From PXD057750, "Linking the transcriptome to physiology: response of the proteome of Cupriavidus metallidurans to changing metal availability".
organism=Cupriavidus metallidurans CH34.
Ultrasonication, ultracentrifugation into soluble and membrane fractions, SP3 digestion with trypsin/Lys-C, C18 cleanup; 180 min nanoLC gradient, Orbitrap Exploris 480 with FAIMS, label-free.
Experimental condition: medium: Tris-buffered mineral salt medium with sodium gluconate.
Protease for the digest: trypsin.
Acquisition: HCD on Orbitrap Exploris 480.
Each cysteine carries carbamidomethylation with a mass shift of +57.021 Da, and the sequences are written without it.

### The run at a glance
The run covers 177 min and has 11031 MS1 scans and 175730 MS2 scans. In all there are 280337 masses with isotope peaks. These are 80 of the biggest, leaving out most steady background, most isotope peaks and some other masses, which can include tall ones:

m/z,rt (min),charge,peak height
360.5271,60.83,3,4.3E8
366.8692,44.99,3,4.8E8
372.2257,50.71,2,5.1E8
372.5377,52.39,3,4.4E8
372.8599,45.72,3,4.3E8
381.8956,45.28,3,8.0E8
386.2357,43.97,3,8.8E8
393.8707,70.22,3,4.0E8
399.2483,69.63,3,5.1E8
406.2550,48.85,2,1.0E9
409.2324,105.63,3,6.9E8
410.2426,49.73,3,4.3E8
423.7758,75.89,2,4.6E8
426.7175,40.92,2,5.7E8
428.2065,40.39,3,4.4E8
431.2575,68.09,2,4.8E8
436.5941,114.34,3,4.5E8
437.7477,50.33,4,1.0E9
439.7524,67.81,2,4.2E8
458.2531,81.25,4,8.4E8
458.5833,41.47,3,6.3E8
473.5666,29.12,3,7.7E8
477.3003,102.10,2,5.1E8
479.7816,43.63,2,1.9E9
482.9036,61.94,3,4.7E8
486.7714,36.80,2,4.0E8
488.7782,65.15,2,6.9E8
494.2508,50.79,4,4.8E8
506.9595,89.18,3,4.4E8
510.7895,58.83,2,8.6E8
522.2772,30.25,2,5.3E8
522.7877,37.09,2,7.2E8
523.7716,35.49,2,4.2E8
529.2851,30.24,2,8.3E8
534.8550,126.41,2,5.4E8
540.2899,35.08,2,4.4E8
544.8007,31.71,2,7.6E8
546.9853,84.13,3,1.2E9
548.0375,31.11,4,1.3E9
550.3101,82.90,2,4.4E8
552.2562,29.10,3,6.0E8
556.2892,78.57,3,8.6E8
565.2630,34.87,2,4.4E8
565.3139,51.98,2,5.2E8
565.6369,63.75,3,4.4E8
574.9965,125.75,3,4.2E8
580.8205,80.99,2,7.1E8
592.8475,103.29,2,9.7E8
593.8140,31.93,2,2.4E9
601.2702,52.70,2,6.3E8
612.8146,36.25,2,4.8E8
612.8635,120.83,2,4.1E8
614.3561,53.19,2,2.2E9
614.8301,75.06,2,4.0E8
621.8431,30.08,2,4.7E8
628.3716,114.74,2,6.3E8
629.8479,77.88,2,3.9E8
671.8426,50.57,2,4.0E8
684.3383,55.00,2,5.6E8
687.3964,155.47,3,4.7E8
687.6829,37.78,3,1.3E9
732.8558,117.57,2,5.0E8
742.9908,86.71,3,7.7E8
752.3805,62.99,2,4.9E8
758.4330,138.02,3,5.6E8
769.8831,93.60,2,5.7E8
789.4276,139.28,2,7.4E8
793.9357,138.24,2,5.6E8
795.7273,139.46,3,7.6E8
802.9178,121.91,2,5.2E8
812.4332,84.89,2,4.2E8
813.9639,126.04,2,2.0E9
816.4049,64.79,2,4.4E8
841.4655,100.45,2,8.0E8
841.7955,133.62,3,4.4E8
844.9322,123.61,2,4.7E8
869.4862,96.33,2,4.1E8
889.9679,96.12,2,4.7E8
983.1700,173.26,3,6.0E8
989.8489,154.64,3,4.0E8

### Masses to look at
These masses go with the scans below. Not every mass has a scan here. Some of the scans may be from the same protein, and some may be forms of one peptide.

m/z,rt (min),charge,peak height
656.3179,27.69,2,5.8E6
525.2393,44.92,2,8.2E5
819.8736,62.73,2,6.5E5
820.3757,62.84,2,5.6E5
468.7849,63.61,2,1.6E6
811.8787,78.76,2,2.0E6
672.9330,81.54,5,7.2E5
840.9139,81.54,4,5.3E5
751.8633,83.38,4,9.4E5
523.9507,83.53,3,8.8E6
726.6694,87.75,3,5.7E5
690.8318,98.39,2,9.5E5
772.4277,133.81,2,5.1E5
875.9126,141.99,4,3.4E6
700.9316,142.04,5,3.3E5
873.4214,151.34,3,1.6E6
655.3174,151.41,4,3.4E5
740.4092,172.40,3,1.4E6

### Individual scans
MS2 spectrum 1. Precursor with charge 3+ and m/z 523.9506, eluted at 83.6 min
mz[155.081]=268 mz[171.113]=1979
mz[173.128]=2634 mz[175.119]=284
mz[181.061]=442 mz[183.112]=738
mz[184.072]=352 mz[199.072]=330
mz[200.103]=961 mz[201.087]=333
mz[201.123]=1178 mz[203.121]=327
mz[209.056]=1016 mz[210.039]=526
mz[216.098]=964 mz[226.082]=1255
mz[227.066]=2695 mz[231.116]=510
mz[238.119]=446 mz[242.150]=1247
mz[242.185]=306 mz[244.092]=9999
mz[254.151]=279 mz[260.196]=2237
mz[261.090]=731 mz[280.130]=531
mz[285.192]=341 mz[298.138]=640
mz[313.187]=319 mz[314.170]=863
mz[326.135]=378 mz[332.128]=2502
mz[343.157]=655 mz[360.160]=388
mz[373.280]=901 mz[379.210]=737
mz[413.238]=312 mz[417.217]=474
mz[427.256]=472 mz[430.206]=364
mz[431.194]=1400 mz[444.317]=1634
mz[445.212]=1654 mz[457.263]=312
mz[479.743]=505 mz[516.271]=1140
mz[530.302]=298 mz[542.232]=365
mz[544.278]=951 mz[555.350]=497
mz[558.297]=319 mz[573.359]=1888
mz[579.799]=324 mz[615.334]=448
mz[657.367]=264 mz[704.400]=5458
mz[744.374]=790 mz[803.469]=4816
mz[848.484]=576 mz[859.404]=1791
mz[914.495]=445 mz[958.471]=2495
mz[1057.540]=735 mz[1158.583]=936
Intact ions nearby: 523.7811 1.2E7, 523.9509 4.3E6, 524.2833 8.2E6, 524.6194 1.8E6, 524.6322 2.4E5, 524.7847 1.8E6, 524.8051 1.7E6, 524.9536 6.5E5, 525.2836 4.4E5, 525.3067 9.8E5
Fragment matches: 175.12 = y1+; 379.21 = y3+; 516.27 = y4+; 615.33 = y5+; 744.37 = y6+; 859.40 = y7+; 430.21 = y7++; 958.47 = y8+; 479.74 = y8++; 1057.54 = y9+; 1158.58 = y10+; 579.80 = y10++; 171.11 = b2+; 242.15 = b3+; 313.19 = b4+; 285.19 = a4+
Rank 1: LGAAVTVVDEVHGFR (confidence 99%)
Source protein: Dyp-type peroxidase (Rmet_5572, Q1LBP5)
Looks chimeric with: DQVMEALLK (2+), giving 244.09 = b2+; 260.20 = y2+; 373.28 = y3+; 444.32 = y4+; 573.36 = y5+; 704.40 = y6+; 803.47 = y7+

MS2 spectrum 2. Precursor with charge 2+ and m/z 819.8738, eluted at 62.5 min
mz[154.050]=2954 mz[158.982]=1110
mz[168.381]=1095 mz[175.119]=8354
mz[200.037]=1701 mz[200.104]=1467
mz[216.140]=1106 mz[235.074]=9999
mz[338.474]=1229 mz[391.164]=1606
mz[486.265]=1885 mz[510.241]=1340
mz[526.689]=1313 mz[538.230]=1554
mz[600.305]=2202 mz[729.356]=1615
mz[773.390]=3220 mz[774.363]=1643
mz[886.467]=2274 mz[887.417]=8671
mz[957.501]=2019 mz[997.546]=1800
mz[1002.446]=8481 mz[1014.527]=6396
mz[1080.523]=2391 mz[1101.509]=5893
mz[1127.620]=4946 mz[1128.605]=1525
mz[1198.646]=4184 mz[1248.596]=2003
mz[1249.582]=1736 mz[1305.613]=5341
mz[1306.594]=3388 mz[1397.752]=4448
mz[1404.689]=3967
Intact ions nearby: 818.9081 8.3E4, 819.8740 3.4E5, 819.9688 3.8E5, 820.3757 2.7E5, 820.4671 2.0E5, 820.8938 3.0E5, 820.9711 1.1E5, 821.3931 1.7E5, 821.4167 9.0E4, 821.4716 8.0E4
Fragment matches: 175.12 = y1+; 486.27 = y4+; 600.31 = y5+; 729.36 = y6+; 887.42 = y8+; 1002.45 = y9+; 1101.51 = y10+; 1248.60 = y11+; 1305.61 = y12+; 1404.69 = y13+; 235.07 = b2+; 391.16 = b4+; 538.23 = b5+; 510.24 = a5+
Rank 1: SM(ox)VGFVDGTENPVDR (confidence 99%)
Source protein: Dyp-type peroxidase (Rmet_5572, Q1LBP5)
Looks chimeric with: KLAQALGALGVQQGER (2+), giving 773.39 = y7+; 886.47 = y8+; 1014.53 = y10+; 1127.62 = y11+; 1198.65 = y12+; 1397.75 = y14+

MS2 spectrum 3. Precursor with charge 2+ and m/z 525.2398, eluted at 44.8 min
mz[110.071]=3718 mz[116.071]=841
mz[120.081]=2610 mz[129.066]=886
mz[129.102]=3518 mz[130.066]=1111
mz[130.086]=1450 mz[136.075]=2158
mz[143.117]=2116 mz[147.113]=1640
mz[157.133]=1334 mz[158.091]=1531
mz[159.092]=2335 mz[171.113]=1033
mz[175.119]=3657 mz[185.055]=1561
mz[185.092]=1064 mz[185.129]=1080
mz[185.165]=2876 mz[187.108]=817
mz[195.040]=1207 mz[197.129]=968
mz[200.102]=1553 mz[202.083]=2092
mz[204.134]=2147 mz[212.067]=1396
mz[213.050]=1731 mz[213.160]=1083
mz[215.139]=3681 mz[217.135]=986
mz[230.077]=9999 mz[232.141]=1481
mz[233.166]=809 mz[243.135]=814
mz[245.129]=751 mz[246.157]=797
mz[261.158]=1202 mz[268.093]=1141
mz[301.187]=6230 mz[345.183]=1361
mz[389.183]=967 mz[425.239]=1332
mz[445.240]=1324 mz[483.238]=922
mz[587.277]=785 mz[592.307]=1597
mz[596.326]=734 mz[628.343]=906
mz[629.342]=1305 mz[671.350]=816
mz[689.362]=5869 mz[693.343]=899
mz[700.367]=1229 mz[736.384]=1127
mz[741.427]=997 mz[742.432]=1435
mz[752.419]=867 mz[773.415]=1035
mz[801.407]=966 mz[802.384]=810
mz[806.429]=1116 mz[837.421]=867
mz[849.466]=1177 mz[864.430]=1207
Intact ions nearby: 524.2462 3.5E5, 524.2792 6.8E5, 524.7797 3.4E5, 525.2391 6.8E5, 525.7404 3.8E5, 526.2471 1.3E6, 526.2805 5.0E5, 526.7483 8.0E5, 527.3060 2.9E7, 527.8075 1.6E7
Fragment matches: 147.11 = y1+; 204.13 = y2+; 301.19 = y3+; 445.24 = y5+; 592.31 = y6+; 689.36 = y7+; 345.18 = y7++; 230.08 = b2+; 129.10 = y1-H2O+; 130.09 = y1-NH3+; 187.11 = y2-NH3+; 671.35 = y7-H2O+; 802.38 = y8-H2O+; 212.07 = b2-H2O+; 213.05 = b2-NH3+; 202.08 = a2+; 389.18 = PFGS internal; 120.08 = immonium F
Rank 1: DNMPFGSPGK (confidence 99%)
Source protein: Dyp-type peroxidase (Rmet_5572, Q1LBP5)

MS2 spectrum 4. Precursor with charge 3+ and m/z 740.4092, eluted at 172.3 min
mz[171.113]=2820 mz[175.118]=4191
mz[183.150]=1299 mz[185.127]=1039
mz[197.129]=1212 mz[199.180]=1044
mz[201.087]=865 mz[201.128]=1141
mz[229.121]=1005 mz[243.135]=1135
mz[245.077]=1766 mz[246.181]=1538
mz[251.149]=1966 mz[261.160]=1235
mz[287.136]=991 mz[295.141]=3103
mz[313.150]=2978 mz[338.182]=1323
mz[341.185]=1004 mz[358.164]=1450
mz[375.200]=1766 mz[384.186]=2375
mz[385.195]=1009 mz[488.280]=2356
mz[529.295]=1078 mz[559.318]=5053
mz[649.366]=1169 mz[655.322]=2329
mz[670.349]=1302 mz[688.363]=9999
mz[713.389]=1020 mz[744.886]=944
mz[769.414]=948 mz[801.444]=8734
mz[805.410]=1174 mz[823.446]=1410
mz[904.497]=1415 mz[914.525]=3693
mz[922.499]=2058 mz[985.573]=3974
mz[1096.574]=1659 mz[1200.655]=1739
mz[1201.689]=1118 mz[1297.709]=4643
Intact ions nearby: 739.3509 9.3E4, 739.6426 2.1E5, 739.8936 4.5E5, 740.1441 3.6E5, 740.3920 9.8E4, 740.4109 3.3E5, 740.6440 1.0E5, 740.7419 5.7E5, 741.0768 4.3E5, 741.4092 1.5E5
Fragment matches: 175.12 = y1+; 375.20 = y3+; 488.28 = y4+; 559.32 = y5+; 688.36 = y6+; 801.44 = y7+; 914.53 = y8+; 985.57 = y9+; 1200.66 = y11+; 1297.71 = y12+; 649.37 = y12++; 171.11 = b2+; 529.30 = b6+; 823.45 = b8+; 922.50 = b9+; 287.14 = y2-NH3+; 670.35 = y6-H2O+; 805.41 = b8-H2O+; 904.50 = b9-H2O+; 185.13 = AL internal; 197.13 = VP internal; 201.09 = EA internal; 243.14 = LE internal; 261.16 = LF internal; 295.14 = FF internal; 313.15 = PSQ internal; 384.19 = PSQA internal
Rank 1: AVTGSLFFVPSQALLEALAER (confidence 99%)
Source protein: Dyp-type peroxidase (Rmet_5572, Q1LBP5)

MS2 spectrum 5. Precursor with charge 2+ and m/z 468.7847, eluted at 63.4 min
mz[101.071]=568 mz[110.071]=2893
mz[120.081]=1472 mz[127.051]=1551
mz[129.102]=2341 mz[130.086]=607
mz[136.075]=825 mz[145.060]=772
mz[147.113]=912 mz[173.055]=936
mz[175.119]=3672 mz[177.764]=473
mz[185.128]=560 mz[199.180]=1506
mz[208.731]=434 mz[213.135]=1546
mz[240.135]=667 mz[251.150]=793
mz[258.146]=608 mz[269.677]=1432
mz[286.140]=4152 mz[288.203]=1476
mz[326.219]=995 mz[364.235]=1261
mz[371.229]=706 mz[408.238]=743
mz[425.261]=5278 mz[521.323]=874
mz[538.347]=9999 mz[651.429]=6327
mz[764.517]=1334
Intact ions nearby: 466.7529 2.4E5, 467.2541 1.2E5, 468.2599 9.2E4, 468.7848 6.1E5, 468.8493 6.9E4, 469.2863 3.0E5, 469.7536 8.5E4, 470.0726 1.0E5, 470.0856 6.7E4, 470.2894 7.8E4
Fragment matches: 175.12 = y1+; 288.20 = y2+; 425.26 = y3+; 538.35 = y4+; 269.68 = y4++; 651.43 = y5+; 326.22 = y5++; 764.52 = y6+; 173.06 = b2+; 286.14 = b3+; 408.24 = y3-NH3+; 521.32 = y4-NH3+; 145.06 = a2+; 258.15 = a3+; 251.15 = LH internal; 364.24 = LLH internal; 110.07 = immonium H
Rank 1: GDLLLHIR (confidence 99%)
Source protein: Dyp-type peroxidase (Rmet_5572, Q1LBP5)

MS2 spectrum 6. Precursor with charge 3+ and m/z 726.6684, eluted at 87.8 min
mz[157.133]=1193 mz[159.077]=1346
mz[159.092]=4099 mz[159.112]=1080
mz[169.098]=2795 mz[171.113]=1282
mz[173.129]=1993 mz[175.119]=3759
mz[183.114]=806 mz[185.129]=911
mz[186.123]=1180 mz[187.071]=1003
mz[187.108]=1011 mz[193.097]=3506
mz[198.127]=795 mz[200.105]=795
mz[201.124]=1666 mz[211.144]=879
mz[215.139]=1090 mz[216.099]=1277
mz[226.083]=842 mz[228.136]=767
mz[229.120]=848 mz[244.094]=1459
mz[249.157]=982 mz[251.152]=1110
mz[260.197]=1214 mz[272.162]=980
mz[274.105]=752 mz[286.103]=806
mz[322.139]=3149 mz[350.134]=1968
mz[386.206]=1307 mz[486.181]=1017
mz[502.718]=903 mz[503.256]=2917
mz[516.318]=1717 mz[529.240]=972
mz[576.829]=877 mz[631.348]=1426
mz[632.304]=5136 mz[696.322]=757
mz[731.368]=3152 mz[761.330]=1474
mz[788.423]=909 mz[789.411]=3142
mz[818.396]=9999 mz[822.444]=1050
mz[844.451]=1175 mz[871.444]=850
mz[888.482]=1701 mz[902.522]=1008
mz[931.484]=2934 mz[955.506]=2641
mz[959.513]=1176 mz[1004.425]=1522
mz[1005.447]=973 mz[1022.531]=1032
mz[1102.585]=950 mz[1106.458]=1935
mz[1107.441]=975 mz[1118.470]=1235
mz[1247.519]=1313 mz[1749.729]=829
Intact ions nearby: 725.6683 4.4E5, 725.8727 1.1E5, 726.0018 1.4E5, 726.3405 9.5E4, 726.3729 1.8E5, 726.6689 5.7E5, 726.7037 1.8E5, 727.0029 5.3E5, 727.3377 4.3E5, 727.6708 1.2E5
Fragment matches: 175.12 = y1+; 503.26 = y4+; 632.30 = y5+; 731.37 = y6+; 818.40 = y7+; 931.48 = y8+; 529.24 = b4+; 761.33 = b6+; 1004.43 = b8+; 502.72 = b8++; 1118.47 = b9+; 1247.52 = b10+; 249.16 = a2+; 159.09 = immonium W
Rank 1: YLHDMTGWNELSVEAQER (confidence 99%)
Source protein: Dyp-type peroxidase (Rmet_5572, Q1LBP5)

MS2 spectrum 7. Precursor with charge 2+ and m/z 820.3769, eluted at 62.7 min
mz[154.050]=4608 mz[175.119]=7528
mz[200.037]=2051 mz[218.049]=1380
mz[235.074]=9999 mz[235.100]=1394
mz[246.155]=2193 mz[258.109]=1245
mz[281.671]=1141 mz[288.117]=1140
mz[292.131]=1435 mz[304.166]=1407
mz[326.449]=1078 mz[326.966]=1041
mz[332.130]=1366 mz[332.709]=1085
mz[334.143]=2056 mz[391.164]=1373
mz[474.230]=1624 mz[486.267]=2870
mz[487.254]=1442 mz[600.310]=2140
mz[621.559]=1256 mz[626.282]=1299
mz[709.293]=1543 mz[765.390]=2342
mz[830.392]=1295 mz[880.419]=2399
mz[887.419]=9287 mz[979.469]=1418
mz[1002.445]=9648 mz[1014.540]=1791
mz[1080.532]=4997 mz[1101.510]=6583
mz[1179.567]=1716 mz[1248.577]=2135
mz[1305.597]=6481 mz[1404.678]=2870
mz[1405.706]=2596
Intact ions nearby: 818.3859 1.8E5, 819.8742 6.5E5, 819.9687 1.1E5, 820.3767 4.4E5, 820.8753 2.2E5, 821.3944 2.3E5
Fragment matches: 175.12 = y1+; 486.27 = y4+; 600.31 = y5+; 830.39 = y7+; 887.42 = y8+; 1002.45 = y9+; 1101.51 = y10+; 1248.58 = y11+; 1305.60 = y12+; 1404.68 = y13+; 235.07 = b2+; 334.14 = b3+; 391.16 = b4+; 474.23 = b5-CH4SO+; 288.12 = GTE internal; 304.17 = VGF internal
Rank 1: SM(ox)VGFVDGTENPVDR as its M+1 isotope (confidence 99%)
Source protein: Dyp-type peroxidase (Rmet_5572, Q1LBP5)

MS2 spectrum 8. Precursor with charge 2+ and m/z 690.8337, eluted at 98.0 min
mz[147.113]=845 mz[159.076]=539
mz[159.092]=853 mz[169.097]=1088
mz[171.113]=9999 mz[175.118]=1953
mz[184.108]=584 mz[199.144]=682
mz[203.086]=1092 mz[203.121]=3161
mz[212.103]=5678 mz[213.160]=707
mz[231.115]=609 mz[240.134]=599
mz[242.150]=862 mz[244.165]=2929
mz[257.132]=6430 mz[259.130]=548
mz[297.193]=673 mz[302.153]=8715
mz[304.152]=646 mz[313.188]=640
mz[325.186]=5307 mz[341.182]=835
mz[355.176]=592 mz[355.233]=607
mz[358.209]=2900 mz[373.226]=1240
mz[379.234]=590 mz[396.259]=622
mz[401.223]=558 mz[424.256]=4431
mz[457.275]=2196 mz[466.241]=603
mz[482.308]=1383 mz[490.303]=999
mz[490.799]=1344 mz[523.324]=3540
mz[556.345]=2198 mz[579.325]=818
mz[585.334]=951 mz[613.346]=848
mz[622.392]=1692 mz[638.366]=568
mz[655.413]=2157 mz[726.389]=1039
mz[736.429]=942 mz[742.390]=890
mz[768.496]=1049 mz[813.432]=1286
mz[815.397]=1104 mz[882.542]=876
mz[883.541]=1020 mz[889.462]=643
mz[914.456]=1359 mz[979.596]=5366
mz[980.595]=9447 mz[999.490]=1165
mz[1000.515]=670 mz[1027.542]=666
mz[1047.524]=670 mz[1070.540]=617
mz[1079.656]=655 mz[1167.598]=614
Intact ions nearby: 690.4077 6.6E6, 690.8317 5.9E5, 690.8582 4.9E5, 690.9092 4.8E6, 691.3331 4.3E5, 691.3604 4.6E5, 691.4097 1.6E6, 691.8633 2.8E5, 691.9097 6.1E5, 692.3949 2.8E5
Fragment matches: 175.12 = y1+; 466.24 = y4+; 579.33 = y5+; 726.39 = y6+; 889.46 = y7+; 1047.52 = y9+; 159.08 = a2+
Rank 1: GEFGTYFIGYAR (confidence 90%)
Source protein: Dyp-type peroxidase (Rmet_5572, Q1LBP5)
Looks chimeric with: VAMVPNIVVVNPK (2+), giving 147.11 = y1+; 171.11 = b2+; 244.17 = y2+; 302.15 = b3+; 358.21 = y3+; 401.22 = b4+; 457.28 = y4+; 556.35 = y5+; 655.41 = y6+; 768.50 = y7+; 882.54 = y8+; 979.60 = y9+

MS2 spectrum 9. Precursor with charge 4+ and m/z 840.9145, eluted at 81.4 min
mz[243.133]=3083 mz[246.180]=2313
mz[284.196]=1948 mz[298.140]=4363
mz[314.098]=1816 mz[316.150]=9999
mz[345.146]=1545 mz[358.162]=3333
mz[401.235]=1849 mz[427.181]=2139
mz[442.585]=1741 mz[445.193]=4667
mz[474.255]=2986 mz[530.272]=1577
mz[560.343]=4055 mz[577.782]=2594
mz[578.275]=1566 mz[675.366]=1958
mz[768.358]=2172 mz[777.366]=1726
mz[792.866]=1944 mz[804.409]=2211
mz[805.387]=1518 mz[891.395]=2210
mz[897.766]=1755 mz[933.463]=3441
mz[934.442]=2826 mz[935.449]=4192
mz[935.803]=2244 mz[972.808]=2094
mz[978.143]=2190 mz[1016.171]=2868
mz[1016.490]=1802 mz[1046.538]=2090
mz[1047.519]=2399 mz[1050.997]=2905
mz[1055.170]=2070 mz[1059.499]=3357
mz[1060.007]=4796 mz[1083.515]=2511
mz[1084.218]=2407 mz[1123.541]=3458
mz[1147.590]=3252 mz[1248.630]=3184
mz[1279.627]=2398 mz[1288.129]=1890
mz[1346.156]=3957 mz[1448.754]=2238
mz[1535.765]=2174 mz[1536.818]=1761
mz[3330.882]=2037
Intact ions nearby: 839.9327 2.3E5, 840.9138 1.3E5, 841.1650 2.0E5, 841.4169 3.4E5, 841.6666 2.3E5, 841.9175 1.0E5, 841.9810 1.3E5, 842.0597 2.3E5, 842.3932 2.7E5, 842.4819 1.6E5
Fragment matches: 246.18 = y2+; 560.34 = y5+; 675.37 = y6+; 804.41 = y7+; 933.46 = y8+; 1046.54 = y9+; 1147.59 = y10+; 1248.63 = y11+; 1448.75 = y13+; 1535.77 = y14+; 1059.50 = y19++; 1123.54 = y20++; 1288.13 = y23++; 978.14 = y26+++; 316.15 = b3+; 934.44 = b25+++; 1051.00 = y19-NH3++; 1279.63 = y23-NH3++; 298.14 = b3-H2O+; 792.87 = b14-NH3++; 243.13 = IE internal; 358.16 = DIE internal; 445.19 = SDIE internal; 1060.01 = y19++ iso1
Rank 1: LSDIELDESIKPTCSHSSLTTLEEDGKEVK (confidence 99%)
Source protein: Dyp-type peroxidase (Rmet_5572, Q1LBP5)

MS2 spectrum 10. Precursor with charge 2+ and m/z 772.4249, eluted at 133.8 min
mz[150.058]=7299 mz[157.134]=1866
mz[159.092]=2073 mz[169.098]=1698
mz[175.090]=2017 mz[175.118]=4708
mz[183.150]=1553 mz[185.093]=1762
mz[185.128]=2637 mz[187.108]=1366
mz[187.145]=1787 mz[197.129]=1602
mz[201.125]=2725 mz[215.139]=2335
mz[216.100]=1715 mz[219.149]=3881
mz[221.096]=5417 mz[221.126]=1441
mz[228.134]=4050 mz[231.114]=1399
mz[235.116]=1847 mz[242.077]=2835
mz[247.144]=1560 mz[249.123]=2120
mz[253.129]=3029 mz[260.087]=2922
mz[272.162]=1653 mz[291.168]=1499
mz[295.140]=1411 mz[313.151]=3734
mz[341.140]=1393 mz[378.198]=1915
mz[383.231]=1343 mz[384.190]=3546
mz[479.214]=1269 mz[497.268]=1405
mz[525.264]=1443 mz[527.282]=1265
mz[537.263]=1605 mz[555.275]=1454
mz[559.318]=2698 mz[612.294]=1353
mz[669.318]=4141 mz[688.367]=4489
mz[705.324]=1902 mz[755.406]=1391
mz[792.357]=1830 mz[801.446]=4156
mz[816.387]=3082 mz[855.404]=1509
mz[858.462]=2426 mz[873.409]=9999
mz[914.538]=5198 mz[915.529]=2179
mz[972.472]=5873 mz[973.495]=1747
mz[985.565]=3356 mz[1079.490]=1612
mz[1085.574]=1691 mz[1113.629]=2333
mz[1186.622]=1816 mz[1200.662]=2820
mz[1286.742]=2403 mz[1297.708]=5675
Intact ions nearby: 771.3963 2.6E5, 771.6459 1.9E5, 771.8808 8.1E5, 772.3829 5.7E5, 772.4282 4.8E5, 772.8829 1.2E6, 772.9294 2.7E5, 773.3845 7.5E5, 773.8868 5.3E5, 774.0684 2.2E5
Against scan 4, this peptide measures about 675.37 Da lighter. The peaks in common include scan 4's y1+, y5+, y6+, y7+, y8+, y9+, y11+ and y12+.
Fragment matches: 175.12 = y1+; 559.32 = y5+; 688.37 = y6+; 801.45 = y7+; 914.54 = y8+; 985.57 = y9+; 1113.63 = y10+; 1200.66 = y11+; 1297.71 = y12+; 247.14 = b2+; 219.15 = a2+; 295.14 = PSQ-H2O internal; 313.15 = PSQ internal; 384.19 = PSQA internal; 497.27 = PSQAL internal
Rank 1: FVPSQALLEALAER (confidence 99%)
Source protein: Dyp-type peroxidase (Rmet_5572, Q1LBP5)

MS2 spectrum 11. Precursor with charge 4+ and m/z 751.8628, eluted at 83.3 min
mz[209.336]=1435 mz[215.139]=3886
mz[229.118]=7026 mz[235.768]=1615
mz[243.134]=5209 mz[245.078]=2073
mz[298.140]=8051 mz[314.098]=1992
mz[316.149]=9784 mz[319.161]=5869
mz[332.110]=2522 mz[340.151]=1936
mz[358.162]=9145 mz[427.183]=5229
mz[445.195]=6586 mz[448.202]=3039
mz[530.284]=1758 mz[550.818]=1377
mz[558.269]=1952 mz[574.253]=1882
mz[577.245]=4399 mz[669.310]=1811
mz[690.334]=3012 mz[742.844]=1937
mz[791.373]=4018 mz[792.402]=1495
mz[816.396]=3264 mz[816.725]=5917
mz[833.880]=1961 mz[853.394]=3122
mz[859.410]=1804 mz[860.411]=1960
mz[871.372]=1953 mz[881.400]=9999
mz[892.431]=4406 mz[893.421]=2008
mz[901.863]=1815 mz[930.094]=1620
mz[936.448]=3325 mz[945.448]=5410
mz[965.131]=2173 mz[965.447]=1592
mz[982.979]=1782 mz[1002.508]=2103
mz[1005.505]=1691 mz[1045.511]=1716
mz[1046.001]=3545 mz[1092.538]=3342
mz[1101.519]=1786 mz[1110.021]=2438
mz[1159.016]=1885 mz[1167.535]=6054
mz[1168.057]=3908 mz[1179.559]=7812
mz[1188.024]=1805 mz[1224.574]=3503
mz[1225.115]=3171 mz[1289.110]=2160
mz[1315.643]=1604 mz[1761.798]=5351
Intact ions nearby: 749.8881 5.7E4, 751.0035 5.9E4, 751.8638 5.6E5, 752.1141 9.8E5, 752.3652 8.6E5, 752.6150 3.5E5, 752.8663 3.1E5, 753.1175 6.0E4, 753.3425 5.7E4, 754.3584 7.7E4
Against scan 9, this peptide measures about 356.21 Da lighter. Shared peaks include that scan's b3+. Moved by the same mass: scan 9's y6+ to 319.16 (y3+ here), y7+ to 448.20 (y4+ here), y8+ to 577.25 (y5+ here), y9+ to 690.33 (y6+ here), y10+ to 791.37 (y7+ here).
Fragment matches: 319.16 = y3+; 448.20 = y4+; 577.25 = y5+; 690.33 = y6+; 791.37 = y7+; 892.43 = y8+; 1005.51 = y9+; 1092.54 = y10+; 1179.56 = y11+; 1761.80 = y16+; 881.40 = y16++; 945.45 = y17++; 1045.51 = y19++; 1110.02 = y20++; 1167.54 = y21++; 816.40 = y22+++; 859.41 = y23+++; 316.15 = b3+; 558.27 = b5+; 936.45 = y17-H2O++; 1101.52 = y20-NH3++; 1159.02 = y21-NH3++; 298.14 = b3-H2O+; 530.28 = a5+; 215.14 = LT internal; 229.12 = DI internal; 243.13 = IE internal; 245.08 = DE internal; 314.10 = DES-H2O internal; 332.11 = DES internal; 340.15 = DIE-H2O internal; 358.16 = DIE internal; 445.20 = SDIE internal; 816.73 = y22+++ iso1
Rank 1: LSDIELDESIKPTCSHSSLTTLEEDGK (confidence 99%)
Source protein: Dyp-type peroxidase (Rmet_5572, Q1LBP5)

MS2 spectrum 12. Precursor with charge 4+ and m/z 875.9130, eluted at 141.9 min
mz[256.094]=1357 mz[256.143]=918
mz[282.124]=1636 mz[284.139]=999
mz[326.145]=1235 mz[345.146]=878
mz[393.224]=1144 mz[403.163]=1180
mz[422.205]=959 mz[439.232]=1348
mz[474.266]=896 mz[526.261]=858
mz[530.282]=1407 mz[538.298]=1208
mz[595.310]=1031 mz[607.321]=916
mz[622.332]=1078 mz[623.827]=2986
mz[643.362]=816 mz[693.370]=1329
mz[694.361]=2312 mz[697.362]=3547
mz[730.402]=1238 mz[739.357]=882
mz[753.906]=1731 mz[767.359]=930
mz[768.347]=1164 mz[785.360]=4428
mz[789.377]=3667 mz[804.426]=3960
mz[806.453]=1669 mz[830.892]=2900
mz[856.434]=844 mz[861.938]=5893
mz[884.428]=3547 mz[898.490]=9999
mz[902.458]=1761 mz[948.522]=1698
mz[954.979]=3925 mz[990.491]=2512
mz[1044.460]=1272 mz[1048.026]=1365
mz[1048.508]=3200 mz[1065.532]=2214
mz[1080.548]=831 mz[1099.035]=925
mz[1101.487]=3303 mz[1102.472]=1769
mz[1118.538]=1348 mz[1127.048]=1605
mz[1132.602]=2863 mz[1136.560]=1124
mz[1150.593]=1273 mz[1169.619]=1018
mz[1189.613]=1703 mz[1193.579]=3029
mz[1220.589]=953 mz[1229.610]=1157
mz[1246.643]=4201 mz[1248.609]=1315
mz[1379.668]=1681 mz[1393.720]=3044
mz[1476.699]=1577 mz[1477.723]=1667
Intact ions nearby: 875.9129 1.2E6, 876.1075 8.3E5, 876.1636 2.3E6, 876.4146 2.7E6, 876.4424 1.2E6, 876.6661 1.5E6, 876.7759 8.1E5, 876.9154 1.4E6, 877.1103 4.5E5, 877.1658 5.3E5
Fragment matches: 393.22 = y3+; 530.28 = y4+; 643.36 = y5+; 730.40 = y6+; 898.49 = y8+; 1132.60 = y10+; 1189.61 = y11+; 595.31 = y11++; 1246.64 = y12+; 623.83 = y12++; 1393.72 = y13+; 697.36 = y13++; 753.91 = y14++; 804.43 = y15++; 861.94 = y16++; 954.98 = y17++; 990.49 = y18++; 1127.05 = y21++; 538.30 = b6+; 785.36 = b8+; 884.43 = b9+; 1044.46 = b10+; 1101.49 = b11+; 1229.61 = y12-NH3+; 1118.54 = y21-NH3++; 1220.59 = y23-NH3++; 607.32 = b7-H2O+; 767.36 = b8-H2O+; 856.43 = a9+; 326.15 = PGGN internal; 403.16 = WDT internal; 439.23 = PGGNL internal; 526.26 = PGGNLS internal
Rank 1: VPGGNLSCVCGFGTDAWDTLFGGPHPASLHAFR (confidence 98%)
Source protein: Dyp-type peroxidase (Rmet_5572, Q1LBP5)

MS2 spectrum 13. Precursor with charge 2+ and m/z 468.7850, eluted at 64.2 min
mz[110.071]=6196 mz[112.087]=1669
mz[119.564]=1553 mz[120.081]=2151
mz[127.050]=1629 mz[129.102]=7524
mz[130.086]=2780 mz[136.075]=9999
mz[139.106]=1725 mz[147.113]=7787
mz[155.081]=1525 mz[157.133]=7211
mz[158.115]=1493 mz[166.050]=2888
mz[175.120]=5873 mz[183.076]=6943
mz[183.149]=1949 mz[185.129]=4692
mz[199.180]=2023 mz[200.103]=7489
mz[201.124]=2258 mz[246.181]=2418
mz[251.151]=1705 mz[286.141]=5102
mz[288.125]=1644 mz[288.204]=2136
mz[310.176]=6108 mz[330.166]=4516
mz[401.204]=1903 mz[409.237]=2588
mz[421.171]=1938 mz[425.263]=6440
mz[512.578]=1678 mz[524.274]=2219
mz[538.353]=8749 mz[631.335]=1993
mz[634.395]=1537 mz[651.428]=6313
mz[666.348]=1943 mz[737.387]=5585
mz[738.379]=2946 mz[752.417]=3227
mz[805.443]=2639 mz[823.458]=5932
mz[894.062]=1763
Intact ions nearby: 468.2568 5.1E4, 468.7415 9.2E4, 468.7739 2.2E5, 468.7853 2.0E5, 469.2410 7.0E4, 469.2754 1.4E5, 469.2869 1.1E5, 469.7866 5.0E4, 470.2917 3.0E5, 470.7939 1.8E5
The same precursor as scan 5. Recurring here: that scan's b3+, y1+, y2+, y3+, y4+ and y5+.
Fragment matches: 175.12 = y1+; 288.20 = y2+; 425.26 = y3+; 538.35 = y4+; 651.43 = y5+; 286.14 = b3+; 110.07 = immonium H; 112.09 = immonium R-NH3
Rank 1: GDLLLHIR (confidence 98%)
Source protein: Dyp-type peroxidase (Rmet_5572, Q1LBP5)

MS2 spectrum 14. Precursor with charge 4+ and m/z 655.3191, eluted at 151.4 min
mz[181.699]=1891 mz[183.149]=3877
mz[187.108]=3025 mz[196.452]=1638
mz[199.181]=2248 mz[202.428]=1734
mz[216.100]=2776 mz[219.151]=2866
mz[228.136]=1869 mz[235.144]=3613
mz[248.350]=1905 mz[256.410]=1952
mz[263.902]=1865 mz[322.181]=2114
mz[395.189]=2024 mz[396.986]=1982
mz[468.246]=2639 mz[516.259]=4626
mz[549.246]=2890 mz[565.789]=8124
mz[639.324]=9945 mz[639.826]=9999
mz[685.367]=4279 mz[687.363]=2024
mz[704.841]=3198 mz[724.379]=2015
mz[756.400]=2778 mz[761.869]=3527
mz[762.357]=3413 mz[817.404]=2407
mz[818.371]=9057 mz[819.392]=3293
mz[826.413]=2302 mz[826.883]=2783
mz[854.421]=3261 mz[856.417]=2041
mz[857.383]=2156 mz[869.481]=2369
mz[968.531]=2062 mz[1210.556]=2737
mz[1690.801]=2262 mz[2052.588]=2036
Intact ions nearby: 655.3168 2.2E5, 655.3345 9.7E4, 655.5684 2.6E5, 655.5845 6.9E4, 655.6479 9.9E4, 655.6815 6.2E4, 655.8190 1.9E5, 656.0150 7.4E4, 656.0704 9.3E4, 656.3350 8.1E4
Fragment matches: 818.37 = y7+; 516.26 = y9++; 565.79 = y10++; 639.32 = y11++; 704.84 = y12++; 761.87 = y13++; 854.42 = b8+; 1210.56 = b11+; 549.25 = y4-H2O+; 228.14 = a3+; 826.41 = a8+; 468.25 = PIEQ internal; 639.83 = y11++ iso1
Rank 1: SPAPIEQMLENMFVGRPPGNYDR (confidence 90%)
Source protein: Dyp-type peroxidase (Rmet_5572, Q1LBP5)

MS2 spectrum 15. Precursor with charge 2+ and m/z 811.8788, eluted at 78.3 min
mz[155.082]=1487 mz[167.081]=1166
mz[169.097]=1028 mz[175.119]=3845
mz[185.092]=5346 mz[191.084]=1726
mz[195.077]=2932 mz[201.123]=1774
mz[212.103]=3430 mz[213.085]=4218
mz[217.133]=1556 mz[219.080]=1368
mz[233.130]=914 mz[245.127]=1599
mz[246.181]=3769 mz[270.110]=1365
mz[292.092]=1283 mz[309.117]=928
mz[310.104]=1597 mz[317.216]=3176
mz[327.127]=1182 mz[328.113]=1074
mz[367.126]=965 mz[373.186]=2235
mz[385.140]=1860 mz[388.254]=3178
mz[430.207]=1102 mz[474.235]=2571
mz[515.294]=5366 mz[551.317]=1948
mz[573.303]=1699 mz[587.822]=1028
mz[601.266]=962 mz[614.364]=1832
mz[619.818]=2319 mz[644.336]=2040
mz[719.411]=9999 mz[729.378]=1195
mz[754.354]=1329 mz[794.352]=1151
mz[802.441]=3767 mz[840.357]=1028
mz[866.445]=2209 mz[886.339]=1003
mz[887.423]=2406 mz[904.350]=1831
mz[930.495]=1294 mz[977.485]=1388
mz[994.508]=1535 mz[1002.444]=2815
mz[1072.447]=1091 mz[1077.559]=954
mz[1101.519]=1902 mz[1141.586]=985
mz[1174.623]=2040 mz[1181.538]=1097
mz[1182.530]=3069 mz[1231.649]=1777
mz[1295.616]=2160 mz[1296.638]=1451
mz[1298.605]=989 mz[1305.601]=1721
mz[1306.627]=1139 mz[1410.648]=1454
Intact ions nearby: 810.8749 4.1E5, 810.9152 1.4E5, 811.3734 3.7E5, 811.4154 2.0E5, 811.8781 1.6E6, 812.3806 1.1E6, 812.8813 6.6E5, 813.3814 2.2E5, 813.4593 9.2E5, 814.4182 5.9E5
Compared with scan 2, the neutral mass is about 15.99 Da lighter. The peaks in common include that scan's y1+, y8+, y9+, y10+ and y12+. Shifted by that mass: that scan's b2+ to 219.08.
Fragment matches: 175.12 = y1+; 887.42 = y8+; 1002.44 = y9+; 1101.52 = y10+; 1305.60 = y12+; 219.08 = b2+; 191.08 = a2+
Rank 1: SMVGFVDGTENPVDR (confidence 90%)
Source protein: Dyp-type peroxidase (Rmet_5572, Q1LBP5)

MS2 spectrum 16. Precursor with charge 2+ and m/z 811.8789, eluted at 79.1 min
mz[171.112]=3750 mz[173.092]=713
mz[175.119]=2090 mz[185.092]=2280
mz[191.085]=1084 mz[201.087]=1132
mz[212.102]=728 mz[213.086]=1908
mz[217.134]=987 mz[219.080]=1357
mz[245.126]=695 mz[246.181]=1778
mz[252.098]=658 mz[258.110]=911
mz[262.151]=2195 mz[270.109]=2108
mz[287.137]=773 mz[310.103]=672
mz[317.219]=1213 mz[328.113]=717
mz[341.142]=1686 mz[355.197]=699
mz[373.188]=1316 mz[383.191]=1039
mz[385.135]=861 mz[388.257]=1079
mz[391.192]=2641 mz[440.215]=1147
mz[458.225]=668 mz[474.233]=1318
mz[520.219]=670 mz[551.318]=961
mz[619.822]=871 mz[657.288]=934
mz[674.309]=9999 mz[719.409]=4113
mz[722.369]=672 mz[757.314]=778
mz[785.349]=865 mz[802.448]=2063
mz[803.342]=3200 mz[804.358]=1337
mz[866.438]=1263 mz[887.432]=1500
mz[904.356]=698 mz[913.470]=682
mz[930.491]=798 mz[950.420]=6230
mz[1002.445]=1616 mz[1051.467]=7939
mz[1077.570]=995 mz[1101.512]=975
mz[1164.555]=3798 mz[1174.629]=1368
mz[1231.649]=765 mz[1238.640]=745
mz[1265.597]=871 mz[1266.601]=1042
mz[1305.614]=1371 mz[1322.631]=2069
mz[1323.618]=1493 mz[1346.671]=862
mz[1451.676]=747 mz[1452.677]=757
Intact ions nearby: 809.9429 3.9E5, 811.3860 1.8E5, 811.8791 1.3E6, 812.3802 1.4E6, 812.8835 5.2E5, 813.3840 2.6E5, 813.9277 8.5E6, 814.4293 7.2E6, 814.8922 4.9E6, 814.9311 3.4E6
Same precursor as scan 15. Recurring here: scan 15's b2+, y1+, y8+, y9+, y10+ and y12+.
Fragment matches: 175.12 = y1+; 887.43 = y8+; 1002.45 = y9+; 1101.51 = y10+; 1305.61 = y12+; 219.08 = b2+; 191.09 = a2+
Rank 1: SMVGFVDGTENPVDR (confidence 90%)
Source protein: Dyp-type peroxidase (Rmet_5572, Q1LBP5)

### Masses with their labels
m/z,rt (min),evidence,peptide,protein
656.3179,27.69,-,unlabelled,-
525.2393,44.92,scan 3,DNMPFGSPGK,Dyp-type peroxidase (Q1LBP5)
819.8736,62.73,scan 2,SM(ox)VGFVDGTENPVDR,Dyp-type peroxidase (Q1LBP5)
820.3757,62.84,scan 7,SM(ox)VGFVDGTENPVDR as its M+1 isotope,Dyp-type peroxidase (Q1LBP5)
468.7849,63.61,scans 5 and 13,GDLLLHIR,Dyp-type peroxidase (Q1LBP5)
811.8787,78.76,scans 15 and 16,SMVGFVDGTENPVDR,Dyp-type peroxidase (Q1LBP5)
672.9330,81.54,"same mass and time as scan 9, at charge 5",LSDIELDESIKPTCSHSSLTTLEEDGKEVK,Dyp-type peroxidase (Q1LBP5)
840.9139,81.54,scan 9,LSDIELDESIKPTCSHSSLTTLEEDGKEVK,Dyp-type peroxidase (Q1LBP5)
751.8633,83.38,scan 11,LSDIELDESIKPTCSHSSLTTLEEDGK,Dyp-type peroxidase (Q1LBP5)
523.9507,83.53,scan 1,LGAAVTVVDEVHGFR,Dyp-type peroxidase (Q1LBP5)
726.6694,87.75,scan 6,YLHDMTGWNELSVEAQER,Dyp-type peroxidase (Q1LBP5)
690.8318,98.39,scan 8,GEFGTYFIGYAR,Dyp-type peroxidase (Q1LBP5)
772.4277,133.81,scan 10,FVPSQALLEALAER,Dyp-type peroxidase (Q1LBP5)
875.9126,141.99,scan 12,VPGGNLSCVCGFGTDAWDTLFGGPHPASLHAFR,Dyp-type peroxidase (Q1LBP5)
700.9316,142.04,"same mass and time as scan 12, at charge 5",VPGGNLSCVCGFGTDAWDTLFGGPHPASLHAFR,Dyp-type peroxidase (Q1LBP5)
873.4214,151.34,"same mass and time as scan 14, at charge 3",SPAPIEQMLENMFVGRPPGNYDR,Dyp-type peroxidase (Q1LBP5)
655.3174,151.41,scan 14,SPAPIEQMLENMFVGRPPGNYDR,Dyp-type peroxidase (Q1LBP5)
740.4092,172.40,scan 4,AVTGSLFFVPSQALLEALAER,Dyp-type peroxidase (Q1LBP5)

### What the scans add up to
- Scans 1, 2, 3, 4, 5, 6, 7, 8, 9, 10, 11, 12, 13, 14, 15 and 16: 12 peptides of Dyp-type peroxidase (Rmet_5572, Q1LBP5). These scans cover residues 54-86, 100-107, 125-139, 145-159, 185-202, 209-238, 242-286 and 293-313 of its 315 residues.